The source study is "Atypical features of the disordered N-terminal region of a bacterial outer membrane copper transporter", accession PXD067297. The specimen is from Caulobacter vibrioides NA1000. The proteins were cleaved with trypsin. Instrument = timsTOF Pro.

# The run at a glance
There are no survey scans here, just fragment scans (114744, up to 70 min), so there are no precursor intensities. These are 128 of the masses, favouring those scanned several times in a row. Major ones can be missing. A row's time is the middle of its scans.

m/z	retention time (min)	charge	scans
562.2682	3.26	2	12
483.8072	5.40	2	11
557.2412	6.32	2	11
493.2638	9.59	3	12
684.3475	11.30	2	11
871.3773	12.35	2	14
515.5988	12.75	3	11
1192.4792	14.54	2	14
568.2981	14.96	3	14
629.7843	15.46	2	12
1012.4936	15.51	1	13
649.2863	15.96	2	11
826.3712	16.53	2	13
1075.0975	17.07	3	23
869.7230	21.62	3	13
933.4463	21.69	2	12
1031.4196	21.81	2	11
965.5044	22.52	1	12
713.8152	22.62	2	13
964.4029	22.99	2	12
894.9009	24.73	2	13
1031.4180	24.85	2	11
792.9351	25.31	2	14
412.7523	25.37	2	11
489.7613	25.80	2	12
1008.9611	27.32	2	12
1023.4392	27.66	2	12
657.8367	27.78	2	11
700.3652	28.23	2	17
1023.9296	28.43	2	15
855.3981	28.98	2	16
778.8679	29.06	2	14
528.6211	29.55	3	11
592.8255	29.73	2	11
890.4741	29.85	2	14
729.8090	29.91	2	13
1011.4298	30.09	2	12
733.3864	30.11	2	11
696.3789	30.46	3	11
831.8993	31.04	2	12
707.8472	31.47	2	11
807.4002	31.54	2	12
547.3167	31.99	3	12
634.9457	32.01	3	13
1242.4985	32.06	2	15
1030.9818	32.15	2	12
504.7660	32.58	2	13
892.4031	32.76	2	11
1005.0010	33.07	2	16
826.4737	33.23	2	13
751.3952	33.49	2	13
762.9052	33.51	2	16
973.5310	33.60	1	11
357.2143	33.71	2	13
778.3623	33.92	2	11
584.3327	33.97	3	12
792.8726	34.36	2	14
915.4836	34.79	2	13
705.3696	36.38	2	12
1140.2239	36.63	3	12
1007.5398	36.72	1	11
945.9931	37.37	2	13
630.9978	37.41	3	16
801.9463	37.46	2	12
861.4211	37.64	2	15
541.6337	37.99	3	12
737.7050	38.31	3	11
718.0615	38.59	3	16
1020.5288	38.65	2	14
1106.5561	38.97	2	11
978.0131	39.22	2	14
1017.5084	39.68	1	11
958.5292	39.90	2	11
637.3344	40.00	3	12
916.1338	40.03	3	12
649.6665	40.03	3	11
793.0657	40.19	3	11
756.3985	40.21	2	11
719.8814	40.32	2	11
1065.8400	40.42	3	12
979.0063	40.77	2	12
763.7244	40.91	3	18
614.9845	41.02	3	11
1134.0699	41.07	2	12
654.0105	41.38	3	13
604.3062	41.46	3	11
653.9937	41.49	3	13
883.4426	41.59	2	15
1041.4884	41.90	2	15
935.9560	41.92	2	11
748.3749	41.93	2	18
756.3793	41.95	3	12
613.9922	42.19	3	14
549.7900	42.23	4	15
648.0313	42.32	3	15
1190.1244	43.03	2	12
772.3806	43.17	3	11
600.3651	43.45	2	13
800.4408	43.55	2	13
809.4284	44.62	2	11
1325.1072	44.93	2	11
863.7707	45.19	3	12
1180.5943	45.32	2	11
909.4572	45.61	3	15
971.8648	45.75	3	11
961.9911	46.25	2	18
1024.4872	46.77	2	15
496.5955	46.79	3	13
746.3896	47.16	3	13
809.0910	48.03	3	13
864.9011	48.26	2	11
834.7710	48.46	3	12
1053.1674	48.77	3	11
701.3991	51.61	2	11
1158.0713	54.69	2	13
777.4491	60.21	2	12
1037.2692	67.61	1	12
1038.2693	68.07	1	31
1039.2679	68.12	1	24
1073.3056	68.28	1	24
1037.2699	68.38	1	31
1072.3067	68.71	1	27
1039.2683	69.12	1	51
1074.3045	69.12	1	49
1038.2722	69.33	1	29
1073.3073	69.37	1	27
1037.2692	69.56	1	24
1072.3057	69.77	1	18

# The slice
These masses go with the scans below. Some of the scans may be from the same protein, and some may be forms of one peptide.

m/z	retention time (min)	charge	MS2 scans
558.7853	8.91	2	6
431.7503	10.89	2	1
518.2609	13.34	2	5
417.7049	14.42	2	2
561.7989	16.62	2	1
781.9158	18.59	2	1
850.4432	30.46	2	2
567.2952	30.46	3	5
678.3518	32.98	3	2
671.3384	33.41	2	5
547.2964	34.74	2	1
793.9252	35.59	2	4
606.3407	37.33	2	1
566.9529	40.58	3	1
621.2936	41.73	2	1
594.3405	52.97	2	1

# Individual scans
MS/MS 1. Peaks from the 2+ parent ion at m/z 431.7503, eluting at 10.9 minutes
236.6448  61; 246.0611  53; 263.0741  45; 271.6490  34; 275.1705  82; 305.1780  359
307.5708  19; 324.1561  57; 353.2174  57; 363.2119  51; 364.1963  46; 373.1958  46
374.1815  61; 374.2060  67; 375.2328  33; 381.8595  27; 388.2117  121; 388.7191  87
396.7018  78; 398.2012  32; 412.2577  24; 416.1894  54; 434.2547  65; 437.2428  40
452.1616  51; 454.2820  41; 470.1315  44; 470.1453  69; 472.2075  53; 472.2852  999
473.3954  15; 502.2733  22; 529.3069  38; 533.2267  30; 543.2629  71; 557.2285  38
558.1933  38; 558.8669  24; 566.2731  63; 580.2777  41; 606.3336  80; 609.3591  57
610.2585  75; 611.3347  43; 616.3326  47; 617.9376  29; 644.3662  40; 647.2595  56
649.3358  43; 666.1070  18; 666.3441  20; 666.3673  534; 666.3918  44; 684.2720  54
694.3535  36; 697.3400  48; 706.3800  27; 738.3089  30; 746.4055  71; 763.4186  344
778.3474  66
Ions assigned: y4(2+) (236.6448); y5(2+) (305.1780); b4-H2O (373.1958); y3 (375.2328); y4-H2O (454.2820); y4 (472.2852); int(PGHPL) (502.2733); y6-NH3 (649.3358); y6 (666.3673); y7 (763.4186)
Leading candidate: VPGHPLSR [confident]

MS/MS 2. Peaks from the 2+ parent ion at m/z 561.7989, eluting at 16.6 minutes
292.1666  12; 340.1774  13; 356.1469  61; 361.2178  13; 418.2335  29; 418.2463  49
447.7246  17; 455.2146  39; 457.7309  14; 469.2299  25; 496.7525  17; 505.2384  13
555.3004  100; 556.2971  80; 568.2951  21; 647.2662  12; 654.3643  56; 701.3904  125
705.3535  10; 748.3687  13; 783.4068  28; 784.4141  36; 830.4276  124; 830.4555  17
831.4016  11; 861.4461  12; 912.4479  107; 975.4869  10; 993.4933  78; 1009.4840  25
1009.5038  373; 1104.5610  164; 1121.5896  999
Ions assigned: y3 (361.2178); y8-H2O(2+) (447.7246); int(PEEV) (455.2146); b4 (469.2299); y5 (555.3004); b5 (568.2951); y6 (654.3643); b6 (705.3535); y7 (783.4068); b8 (861.4461); y8 (912.4479); y9 (1009.5038)
Leading candidate: LPEEVHGVSR [confident]

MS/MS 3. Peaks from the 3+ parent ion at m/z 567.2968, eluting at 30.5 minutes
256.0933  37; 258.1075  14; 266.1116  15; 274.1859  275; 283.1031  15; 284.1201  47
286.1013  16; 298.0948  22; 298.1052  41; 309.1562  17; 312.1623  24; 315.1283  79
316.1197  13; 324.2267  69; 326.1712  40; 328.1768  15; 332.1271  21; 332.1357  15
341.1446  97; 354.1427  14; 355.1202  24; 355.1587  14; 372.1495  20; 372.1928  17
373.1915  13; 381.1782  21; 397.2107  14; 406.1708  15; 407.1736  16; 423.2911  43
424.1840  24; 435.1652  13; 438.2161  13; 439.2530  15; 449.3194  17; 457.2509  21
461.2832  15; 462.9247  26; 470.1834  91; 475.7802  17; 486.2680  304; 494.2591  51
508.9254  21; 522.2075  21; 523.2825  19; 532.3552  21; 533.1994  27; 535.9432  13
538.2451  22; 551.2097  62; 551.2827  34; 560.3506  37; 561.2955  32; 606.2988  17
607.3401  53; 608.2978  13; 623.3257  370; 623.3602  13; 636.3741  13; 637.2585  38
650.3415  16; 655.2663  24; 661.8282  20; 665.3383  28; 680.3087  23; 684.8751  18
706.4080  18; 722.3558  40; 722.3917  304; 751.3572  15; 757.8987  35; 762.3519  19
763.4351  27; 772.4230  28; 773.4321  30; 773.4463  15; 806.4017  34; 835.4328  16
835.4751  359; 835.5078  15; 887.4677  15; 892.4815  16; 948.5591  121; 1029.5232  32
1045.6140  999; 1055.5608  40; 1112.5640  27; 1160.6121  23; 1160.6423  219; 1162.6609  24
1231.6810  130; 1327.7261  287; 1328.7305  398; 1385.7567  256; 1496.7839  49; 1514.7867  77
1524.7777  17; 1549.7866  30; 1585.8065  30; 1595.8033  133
Ions assigned: int(AEG) (258.1075); y2 (274.1859); b3-NH3 (298.1052); y5(2+) (312.1623); b3 (315.1283); int(PII) (324.2267); int(DPI) (326.1712); int(GPAD) (341.1446); b4-H2O (354.1427); b4-NH3 (355.1202); int(AEGP) (355.1587); b4 (372.1495); y3-NH3 (372.1928); int(PADP) (381.1782); int(DPII) (439.2530); y4 (486.2680); int(PADPI) (494.2591); int(PIIVH) (560.3506); precursor-H2O(3+) (561.2955); y5-NH3 (606.2988); y11-H2O(2+) (607.3401); y5 (623.3257); b7-H2O (637.2585); b7 (655.2663); y13-NH3(2+) (684.8751); y6 (722.3917); y14(2+) (757.8987); y7 (835.4751); y8 (948.5591); y9 (1045.6140); y10 (1160.6423); y11 (1231.6810); y12 (1328.7305); y13 (1385.7567); y14-H2O (1496.7839); y14 (1514.7867); y15 (1585.8065)
Leading candidate: NAEGPADPIIVHPDVR [confident]

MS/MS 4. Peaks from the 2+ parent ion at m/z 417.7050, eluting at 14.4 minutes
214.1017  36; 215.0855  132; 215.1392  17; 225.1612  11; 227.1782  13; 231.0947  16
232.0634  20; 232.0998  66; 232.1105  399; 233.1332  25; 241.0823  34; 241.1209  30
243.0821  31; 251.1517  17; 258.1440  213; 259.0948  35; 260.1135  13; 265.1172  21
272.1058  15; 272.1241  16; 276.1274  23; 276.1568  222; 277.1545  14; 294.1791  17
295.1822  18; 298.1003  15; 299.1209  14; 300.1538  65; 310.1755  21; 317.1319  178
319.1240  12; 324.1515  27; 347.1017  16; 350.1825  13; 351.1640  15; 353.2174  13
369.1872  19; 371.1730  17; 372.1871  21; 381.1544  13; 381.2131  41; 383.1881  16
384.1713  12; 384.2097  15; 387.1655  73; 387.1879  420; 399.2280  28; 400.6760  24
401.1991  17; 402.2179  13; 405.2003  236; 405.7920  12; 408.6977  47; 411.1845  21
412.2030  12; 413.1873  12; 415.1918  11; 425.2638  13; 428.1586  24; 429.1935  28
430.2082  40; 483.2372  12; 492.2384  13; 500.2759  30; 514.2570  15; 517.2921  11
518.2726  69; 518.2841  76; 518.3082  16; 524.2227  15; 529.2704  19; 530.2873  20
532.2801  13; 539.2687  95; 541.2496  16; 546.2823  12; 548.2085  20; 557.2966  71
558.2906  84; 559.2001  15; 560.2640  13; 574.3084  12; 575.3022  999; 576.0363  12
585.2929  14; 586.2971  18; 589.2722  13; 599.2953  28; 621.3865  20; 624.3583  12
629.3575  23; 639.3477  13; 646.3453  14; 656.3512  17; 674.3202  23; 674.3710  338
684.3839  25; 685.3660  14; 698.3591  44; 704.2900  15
Ions assigned: a2 (232.1105); int(EE-H2O) (241.0823); y2-H2O (258.1440); int(EE) (259.0948); y2 (276.1568); b3-H2O (299.1209); int(GLE) (300.1538); b3 (317.1319); y3-H2O (387.1879); int(VGLE) (399.2280); a4 (402.2179); y3 (405.2003); precursor-H2O(2+) (408.6977); b4-H2O (412.2030); b4 (430.2082); y4-H2O (500.2759); y4 (518.2841); b5-H2O (541.2496); y5-H2O (557.2966); y5 (575.3022); y6-H2O (656.3512); y6 (674.3710)
Leading candidate: C(cam)VGLEEK [confident]

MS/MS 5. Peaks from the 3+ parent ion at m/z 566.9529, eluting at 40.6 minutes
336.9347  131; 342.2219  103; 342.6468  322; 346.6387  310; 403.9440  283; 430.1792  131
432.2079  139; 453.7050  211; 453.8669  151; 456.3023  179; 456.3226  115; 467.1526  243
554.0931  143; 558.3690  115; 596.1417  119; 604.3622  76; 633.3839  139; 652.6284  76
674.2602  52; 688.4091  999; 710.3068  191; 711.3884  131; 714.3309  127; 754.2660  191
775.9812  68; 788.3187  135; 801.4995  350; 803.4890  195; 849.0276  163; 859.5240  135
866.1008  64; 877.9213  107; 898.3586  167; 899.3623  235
Ions assigned: b4 (432.2079); y4 (456.3226); y6 (688.4091); b6 (710.3068); y7 (801.4995); b8 (898.3586)
Leading candidate: EKSSDYMGLMTPVLK [fairly confident]

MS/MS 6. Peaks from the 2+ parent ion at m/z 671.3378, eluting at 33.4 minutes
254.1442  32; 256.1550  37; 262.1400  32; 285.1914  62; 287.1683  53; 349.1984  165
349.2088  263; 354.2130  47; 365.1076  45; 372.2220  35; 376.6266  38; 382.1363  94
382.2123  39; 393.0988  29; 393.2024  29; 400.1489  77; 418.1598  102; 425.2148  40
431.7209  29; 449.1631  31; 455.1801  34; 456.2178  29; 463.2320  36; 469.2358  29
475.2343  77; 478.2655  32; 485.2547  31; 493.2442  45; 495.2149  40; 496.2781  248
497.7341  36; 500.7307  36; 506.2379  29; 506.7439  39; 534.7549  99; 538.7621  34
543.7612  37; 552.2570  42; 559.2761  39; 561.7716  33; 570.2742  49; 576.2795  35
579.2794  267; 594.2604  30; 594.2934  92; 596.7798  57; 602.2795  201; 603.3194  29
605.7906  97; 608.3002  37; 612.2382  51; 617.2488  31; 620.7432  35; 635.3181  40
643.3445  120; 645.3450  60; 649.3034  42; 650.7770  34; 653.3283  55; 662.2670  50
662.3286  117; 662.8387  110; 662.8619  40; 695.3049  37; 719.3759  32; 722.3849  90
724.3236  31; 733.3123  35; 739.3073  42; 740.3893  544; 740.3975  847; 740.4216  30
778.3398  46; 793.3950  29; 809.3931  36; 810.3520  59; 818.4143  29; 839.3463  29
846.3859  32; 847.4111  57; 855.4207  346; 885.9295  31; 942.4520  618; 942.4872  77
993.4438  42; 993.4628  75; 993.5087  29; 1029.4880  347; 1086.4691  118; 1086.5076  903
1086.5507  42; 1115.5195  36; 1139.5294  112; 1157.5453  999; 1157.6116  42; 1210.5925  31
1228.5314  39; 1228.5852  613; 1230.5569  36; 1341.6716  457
Ions assigned: y3 (349.2088); b5-H2O (382.2123); b6-H2O (469.2358); y4-H2O (478.2655); int(PFFT) (493.2442); y4 (496.2781); y9-H2O(2+) (506.2379); y9-NH3(2+) (506.7439); y10-H2O(2+) (534.7549); y10(2+) (543.7612); y11-H2O(2+) (570.2742); y11(2+) (579.2794); int(PFFTT) (594.2934); b7 (602.2795); y12-H2O(2+) (605.7906); y5 (643.3445); precursor-H2O(2+) (662.3286); y6-H2O (722.3849); y6 (740.3975); b9 (846.3859); y7 (855.4207); y8 (942.4520); b10 (993.4628); y9 (1029.4880); y10 (1086.5076); y11-H2O (1139.5294); y11 (1157.5453); y12-H2O (1210.5925); y12 (1228.5852); precursor (1341.6716)
Leading candidate: IAAGSSDPFFTTK [confident]

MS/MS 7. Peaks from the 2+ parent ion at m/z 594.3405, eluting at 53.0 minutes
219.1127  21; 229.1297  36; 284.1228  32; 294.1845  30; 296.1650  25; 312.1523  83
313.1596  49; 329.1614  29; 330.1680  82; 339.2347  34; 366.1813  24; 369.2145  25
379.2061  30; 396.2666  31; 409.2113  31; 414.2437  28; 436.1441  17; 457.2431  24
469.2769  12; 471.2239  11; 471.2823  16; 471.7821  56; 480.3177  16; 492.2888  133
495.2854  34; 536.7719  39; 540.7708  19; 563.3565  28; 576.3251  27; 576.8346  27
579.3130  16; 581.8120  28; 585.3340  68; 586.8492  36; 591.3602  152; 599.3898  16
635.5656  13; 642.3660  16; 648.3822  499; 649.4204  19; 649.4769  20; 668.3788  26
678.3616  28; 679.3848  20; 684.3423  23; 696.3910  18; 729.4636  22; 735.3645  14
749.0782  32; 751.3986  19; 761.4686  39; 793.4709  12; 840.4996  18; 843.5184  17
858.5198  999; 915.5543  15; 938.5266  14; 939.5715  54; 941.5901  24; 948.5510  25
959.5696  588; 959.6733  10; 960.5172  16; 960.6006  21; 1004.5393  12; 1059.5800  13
Ions assigned: b3-H2O (312.1523); b3 (330.1680); int(TPLG) (369.2145); y3 (379.2061); b4-H2O (409.2113); y9-H2O(2+) (471.2823); y9-NH3(2+) (471.7821); int(PLGVL) (480.3177); y4 (492.2888); b6-H2O (579.3130); precursor-H2O(2+) (585.3340); y5 (591.3602); y6 (648.3822); b7 (696.3910); y7 (761.4686); y8 (858.5198); b9-H2O (938.5266); y9 (959.5696)
Leading candidate: EVTPLGVLFGR [confident]

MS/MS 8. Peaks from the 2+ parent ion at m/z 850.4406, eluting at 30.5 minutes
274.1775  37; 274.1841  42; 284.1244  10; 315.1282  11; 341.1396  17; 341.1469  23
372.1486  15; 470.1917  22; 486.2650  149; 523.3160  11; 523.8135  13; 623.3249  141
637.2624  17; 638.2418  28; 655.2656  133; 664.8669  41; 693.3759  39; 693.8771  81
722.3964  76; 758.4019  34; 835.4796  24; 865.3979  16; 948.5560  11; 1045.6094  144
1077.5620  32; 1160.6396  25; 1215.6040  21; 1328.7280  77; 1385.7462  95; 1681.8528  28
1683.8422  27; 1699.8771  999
Same neutral mass as scan 3, at another charge and at about the same time. The peaks in common include scan 3's y5, y6, y7, y8, y9, y10, y12 and y13.
Ions assigned: y2 (274.1841); int(EGP) (284.1244); b3 (315.1282); int(GPAD) (341.1469); b4 (372.1486); y4 (486.2650); y9(2+) (523.3160); y9(2+) isotope (523.8135); y5 (623.3249); b7-H2O (637.2624); b7-NH3 (638.2418); b7 (655.2656); y12(2+) (664.8669); y13(2+) (693.3759); y6 (722.3964); y7 (835.4796); b9 (865.3979); y8 (948.5560); y9 (1045.6094); b11 (1077.5620); y10 (1160.6396); y12 (1328.7280); y13 (1385.7462); precursor (1699.8771)
Leading candidate: NAEGPADPIIVHPDVR [confident]

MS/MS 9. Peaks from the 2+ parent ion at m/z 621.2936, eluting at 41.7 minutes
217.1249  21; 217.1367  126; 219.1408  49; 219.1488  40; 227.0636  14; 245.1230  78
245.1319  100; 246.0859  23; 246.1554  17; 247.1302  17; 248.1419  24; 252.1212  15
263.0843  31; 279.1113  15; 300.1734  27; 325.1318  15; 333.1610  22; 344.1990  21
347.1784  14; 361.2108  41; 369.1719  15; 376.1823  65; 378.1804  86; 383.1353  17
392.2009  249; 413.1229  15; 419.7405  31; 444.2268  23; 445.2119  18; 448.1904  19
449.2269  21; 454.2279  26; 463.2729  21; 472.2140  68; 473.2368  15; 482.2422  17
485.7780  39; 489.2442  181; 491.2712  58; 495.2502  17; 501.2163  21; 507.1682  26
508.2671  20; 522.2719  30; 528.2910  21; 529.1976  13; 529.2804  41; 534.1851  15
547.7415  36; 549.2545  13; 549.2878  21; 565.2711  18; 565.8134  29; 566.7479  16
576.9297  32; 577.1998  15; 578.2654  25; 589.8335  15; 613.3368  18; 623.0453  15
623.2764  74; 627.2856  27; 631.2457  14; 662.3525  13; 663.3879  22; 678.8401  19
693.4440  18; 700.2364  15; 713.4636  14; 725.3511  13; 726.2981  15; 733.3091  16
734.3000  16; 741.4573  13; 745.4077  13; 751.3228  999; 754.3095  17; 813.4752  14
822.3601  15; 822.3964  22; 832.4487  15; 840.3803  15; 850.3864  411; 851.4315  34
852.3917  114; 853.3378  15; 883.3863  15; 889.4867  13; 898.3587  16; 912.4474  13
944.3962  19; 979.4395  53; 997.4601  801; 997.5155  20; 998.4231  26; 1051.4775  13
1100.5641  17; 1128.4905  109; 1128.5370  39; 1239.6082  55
Ions assigned: a2 (217.1367); b2 (245.1319); y2 (246.1554); b3 (392.2009); a4 (463.2729); y4-NH3 (472.2140); y4 (489.2442); b4 (491.2712); y6-H2O (733.3091); y6-NH3 (734.3000); y6 (751.3228); y7 (850.3864); y8-H2O (979.4395); y8 (997.4601); y9 (1128.4905)
Leading candidate: IMFVMMNEAR [confident]

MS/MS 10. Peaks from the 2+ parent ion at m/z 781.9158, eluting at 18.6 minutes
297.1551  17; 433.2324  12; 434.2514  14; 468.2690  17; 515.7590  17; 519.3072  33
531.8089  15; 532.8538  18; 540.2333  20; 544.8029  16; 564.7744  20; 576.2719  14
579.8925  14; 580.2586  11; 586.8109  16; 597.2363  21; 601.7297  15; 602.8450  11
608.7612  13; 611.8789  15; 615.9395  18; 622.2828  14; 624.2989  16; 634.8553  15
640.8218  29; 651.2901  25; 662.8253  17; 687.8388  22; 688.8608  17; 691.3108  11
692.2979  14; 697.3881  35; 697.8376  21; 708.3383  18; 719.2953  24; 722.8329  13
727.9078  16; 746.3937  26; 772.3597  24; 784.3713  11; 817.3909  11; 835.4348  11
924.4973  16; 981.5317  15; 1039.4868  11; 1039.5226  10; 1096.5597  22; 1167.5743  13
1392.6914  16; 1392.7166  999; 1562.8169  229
Ions assigned: int(PQA) (297.1551); y4 (433.2324); b7-NH3 (622.2828); b8-H2O (708.3383); y14(2+) (746.3937); y8 (924.4973); y9 (981.5317); y10 (1096.5597); y13 (1392.7166); precursor (1562.8169)
Leading candidate: AVPQADGSYKITGQK [fairly confident]

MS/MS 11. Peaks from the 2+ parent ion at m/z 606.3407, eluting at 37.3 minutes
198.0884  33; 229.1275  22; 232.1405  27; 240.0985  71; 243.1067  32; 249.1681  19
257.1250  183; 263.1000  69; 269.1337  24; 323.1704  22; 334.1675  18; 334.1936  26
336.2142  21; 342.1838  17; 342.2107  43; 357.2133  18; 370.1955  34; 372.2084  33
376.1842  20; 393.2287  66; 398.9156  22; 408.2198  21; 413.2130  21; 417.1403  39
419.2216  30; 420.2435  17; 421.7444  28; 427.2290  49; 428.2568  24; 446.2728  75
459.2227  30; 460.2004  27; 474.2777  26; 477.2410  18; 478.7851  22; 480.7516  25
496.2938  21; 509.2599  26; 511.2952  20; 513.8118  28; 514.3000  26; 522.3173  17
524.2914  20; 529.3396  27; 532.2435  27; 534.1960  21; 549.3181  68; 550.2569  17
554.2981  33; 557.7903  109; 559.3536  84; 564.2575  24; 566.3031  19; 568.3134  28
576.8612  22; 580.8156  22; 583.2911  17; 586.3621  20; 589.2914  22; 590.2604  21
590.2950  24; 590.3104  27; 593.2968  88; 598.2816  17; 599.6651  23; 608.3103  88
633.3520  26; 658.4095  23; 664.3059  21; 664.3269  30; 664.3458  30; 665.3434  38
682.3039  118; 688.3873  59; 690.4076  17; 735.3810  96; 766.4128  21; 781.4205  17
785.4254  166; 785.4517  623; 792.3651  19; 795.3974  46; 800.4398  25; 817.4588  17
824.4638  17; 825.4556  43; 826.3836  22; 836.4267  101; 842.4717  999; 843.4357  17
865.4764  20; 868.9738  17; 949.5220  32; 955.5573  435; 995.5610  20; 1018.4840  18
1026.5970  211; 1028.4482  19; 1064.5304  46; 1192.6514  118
Ions assigned: a3 (229.1275); y2 (232.1405); b3-NH3 (240.0985); b3 (257.1250); y7(2+) (393.2287); y8(2+) (421.7444); b5 (427.2290); y4-H2O (428.2568); y4 (446.2728); b6 (524.2914); y11(2+) (549.3181); y5 (559.3536); b8 (766.4128); y7 (785.4517); y8-H2O (824.4638); y8-NH3 (825.4556); y8 (842.4717); y9 (955.5573); y10 (1026.5970)
Leading candidate: NAALGPELLTGR [confident]
Apparently also in the isolation window: FDLTAAANFNK, charge 2, m/z 606.31; its peaks: b3 (376.1842); y6 (664.3458); y7 (735.3810); y8 (836.4267); y10 (1064.5304)

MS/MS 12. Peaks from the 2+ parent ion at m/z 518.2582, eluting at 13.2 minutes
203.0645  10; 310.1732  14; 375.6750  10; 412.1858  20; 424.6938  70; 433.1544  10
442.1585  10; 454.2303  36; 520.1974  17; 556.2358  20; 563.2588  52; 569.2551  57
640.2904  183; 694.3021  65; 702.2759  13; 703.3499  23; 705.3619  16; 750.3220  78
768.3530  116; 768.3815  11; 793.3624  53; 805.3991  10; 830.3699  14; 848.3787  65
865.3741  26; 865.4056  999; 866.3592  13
Ions assigned: y2 (310.1732); y7-H2O(2+) (375.6750); y8-NH3(2+) (424.6938); y4 (454.2303); int(PQADGS) (556.2358); y5 (569.2551); y6 (640.2904); y7 (768.3530); y8-NH3 (848.3787); y8 (865.4056)
Leading candidate: AVPQADGSYK [confident]

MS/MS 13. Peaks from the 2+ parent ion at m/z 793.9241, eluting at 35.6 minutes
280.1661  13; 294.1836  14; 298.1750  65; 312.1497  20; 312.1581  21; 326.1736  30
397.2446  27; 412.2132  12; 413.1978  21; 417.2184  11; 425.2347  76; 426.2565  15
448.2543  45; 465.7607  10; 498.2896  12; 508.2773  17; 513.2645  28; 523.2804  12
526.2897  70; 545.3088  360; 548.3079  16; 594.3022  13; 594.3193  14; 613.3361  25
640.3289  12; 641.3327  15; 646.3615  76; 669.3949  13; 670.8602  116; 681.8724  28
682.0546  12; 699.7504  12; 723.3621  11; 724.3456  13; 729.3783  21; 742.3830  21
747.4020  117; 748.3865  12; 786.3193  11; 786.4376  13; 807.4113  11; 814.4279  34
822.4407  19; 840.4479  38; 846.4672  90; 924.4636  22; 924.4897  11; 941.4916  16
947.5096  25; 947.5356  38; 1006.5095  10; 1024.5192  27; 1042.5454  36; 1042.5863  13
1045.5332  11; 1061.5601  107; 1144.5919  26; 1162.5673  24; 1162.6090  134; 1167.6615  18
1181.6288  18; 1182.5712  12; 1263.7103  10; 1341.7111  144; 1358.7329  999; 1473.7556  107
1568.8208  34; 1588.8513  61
Ions assigned: y2 (294.1836); a3 (298.1750); b3 (326.1736); a4 (397.2446); b4 (425.2347); y4 (448.2543); a5 (498.2896); b5-H2O (508.2773); int(PVTNT) (513.2645); b5 (526.2897); y5 (545.3088); b6 (640.3289); y6 (646.3615); y13-H2O(2+) (670.8602); b7-H2O (723.3621); b7-NH3 (724.3456); y7 (747.4020); b8-H2O (822.4407); b8 (840.4479); y8 (846.4672); b9-NH3 (924.4636); b9 (941.4916); y9 (947.5096); b10-H2O (1024.5192); b10 (1042.5454); y10 (1061.5601); y11-H2O (1144.5919); y11 (1162.6090); y13-NH3 (1341.7111); y13 (1358.7329); y14 (1473.7556)
Leading candidate: LDPVTNTVTTPPGFK [confident]

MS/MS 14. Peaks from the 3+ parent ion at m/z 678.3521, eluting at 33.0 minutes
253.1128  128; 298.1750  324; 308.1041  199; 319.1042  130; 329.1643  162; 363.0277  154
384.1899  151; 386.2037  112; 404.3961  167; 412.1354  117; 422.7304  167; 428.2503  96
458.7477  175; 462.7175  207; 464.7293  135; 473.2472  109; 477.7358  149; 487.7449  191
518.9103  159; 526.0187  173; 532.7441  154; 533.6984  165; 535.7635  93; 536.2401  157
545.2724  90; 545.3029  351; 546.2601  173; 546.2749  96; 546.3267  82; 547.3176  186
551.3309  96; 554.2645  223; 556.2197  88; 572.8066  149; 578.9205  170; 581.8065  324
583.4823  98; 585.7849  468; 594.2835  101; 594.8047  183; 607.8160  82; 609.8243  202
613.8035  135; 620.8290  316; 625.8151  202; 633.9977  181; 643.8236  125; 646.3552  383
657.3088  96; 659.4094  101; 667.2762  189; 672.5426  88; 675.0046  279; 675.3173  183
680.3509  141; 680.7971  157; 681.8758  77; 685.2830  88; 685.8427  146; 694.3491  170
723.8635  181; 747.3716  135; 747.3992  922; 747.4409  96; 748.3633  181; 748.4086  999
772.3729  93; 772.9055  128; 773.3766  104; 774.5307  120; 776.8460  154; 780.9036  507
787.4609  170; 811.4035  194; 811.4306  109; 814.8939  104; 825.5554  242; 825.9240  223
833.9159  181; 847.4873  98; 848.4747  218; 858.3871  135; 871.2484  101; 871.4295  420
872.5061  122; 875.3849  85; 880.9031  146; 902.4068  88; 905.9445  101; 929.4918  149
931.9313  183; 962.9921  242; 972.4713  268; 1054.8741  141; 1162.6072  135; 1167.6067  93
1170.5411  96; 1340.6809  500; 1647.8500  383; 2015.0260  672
Relative to scan 13, this peptide measures about 446.20 Da heavier. Recurring here: that scan's y5, y6, y7 and y11. Moved by the same mass: that scan's b3 to 772.3729 (b7 here), b4 to 871.4295 (b8 here), b5 to 972.4713 (b9 here).
Ions assigned: int(PVT) (298.1750); b3 (319.1042); b9-H2O(2+) (477.7358); y5 (545.3029); y11-H2O(2+) (572.8066); y11(2+) (581.8065); b11-NH3(2+) (585.7849); b11(2+) (594.2835); b12(2+) (643.8236); y6 (646.3552); b6-H2O (657.3088); b6 (675.3173); b13-NH3(2+) (685.8427); b13(2+) (694.3491); y7 (747.3992); b7 (772.3729); b8 (871.4295); y9-H2O (929.4918); b9 (972.4713); y11 (1162.6072); b11-NH3 (1170.5411)
Leading candidate: TGC(cam)KLDPVTNTVTTPPGFK [confident]

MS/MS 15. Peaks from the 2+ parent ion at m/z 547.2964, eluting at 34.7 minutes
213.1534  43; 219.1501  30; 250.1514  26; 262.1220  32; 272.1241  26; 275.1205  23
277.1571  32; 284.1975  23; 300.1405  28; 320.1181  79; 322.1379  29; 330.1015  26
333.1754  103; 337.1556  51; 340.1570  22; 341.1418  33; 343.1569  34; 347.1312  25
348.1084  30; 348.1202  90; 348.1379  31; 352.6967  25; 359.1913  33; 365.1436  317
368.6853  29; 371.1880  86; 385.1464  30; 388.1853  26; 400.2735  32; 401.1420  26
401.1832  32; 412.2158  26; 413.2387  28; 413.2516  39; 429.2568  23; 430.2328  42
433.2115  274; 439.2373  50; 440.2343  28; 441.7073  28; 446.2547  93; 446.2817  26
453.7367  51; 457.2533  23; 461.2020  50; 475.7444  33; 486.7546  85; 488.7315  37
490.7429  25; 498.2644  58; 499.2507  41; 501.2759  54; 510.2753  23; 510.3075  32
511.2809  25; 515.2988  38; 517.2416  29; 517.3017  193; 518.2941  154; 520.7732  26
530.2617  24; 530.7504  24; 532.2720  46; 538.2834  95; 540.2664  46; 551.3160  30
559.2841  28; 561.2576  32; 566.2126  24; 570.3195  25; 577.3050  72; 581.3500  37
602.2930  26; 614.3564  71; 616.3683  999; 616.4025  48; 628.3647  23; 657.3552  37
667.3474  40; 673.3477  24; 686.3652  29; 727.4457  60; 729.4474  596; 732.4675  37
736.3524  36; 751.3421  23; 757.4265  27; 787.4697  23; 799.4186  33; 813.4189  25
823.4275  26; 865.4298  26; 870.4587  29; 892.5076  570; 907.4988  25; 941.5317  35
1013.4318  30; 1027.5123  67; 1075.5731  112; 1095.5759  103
Ions assigned: y5-H2O(2+) (250.1514); int(LVA) (284.1975); y3 (333.1754); a3 (337.1556); b3-H2O (347.1312); b3-NH3 (348.1202); b3 (365.1436); int(ALEG) (371.1880); int(VALE) (413.2387); y4 (446.2547); b4-NH3 (461.2020); y5 (517.3017); precursor-H2O(2+) (538.2834); b5-H2O (559.2841); b5 (577.3050); y6 (616.3683); y7 (729.4474); y8 (892.5076)
Leading candidate: SNYLVALEGK [confident]

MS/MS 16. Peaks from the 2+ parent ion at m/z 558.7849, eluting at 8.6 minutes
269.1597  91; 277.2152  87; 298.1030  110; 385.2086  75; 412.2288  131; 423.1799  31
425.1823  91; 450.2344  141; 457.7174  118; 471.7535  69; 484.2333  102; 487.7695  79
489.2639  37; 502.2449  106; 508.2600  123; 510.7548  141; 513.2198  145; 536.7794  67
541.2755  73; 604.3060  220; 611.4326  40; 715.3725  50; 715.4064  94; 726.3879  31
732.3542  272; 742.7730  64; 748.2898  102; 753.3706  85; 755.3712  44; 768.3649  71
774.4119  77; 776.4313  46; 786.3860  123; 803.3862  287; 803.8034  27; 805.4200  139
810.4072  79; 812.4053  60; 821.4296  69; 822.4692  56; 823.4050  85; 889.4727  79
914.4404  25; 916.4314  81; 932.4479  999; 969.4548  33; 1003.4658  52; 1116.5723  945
Ions assigned: b4 (385.2086); y8-H2O(2+) (457.7174); y9(2+) (502.2449); y5 (604.3060); y6 (732.3542); y7-NH3 (786.3860); y7 (803.3862); y8-H2O (914.4404); y8 (932.4479); y9 (1003.4658); precursor (1116.5723)
Leading candidate: LAEAQDDAKR [confident]

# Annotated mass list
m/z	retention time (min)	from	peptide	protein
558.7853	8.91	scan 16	LAEAQDDAKR	Threonylcarbamoyl-AMP synthase (A0A0H3CDG1)
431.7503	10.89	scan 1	VPGHPLSR	Threonylcarbamoyl-AMP synthase (A0A0H3CDG1)
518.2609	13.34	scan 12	AVPQADGSYK	3-methylmercaptopropionyl-CoA dehydrogenase (A0A0H3C3Q3)
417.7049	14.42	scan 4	C(cam)VGLEEK	3-methylmercaptopropionyl-CoA dehydrogenase (A0A0H3C3Q3)
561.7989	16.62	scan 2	LPEEVHGVSR	Fumarylacetoacetate (FAA) hydrolase family protein (A0A0H3C821)
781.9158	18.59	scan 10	AVPQADGSYKITGQK	3-methylmercaptopropionyl-CoA dehydrogenase (A0A0H3C3Q3)
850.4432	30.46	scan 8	NAEGPADPIIVHPDVR	3-methylmercaptopropionyl-CoA dehydrogenase (A0A0H3C3Q3)
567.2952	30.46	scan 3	NAEGPADPIIVHPDVR	3-methylmercaptopropionyl-CoA dehydrogenase (A0A0H3C3Q3)
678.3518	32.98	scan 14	TGC(cam)KLDPVTNTVTTPPGFK	3-methylmercaptopropionyl-CoA dehydrogenase (A0A0H3C3Q3)
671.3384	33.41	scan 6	IAAGSSDPFFTTK	3-methylmercaptopropionyl-CoA dehydrogenase (A0A0H3C3Q3)
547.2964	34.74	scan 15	SNYLVALEGK	DeoR-family transcriptional regulator (A0A0H3C5Q6)
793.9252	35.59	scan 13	LDPVTNTVTTPPGFK	3-methylmercaptopropionyl-CoA dehydrogenase (A0A0H3C3Q3)
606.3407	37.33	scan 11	NAALGPELLTGR	Fumarylacetoacetate (FAA) hydrolase family protein (A0A0H3C821)
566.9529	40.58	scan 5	EKSSDYMGLMTPVLK	3-methylmercaptopropionyl-CoA dehydrogenase (A0A0H3C3Q3)
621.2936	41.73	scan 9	IMFVMMNEAR	3-methylmercaptopropionyl-CoA dehydrogenase (A0A0H3C3Q3)
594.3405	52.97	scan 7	EVTPLGVLFGR	DeoR-family transcriptional regulator (A0A0H3C5Q6)

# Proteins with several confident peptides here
- Scans 1 and 16: 2 peptides of Threonylcarbamoyl-AMP synthase (CCNA_03501, A0A0H3CDG1). These scans cover residues 130-137 and 219-228 of its 325 residues.
- Scans 2 and 11: 2 peptides of Fumarylacetoacetate (FAA) hydrolase family protein (CCNA_01486, A0A0H3C821). These scans cover residues 220-241 of its 336 residues.
- Scans 3, 4, 5, 6, 8, 9, 10, 12, 13 and 14: 9 peptides of 3-methylmercaptopropionyl-CoA dehydrogenase (CCNA_00078, A0A0H3C3Q3). These scans cover residues 62-80, 181-195, 252-258, 288-297, 333-348, 385-399 and 548-560 of its 597 residues.
- Scans 7 and 15: 2 peptides of DeoR-family transcriptional regulator (CCNA_01151, A0A0H3C5Q6). These scans cover residues 179-199 of its 327 residues.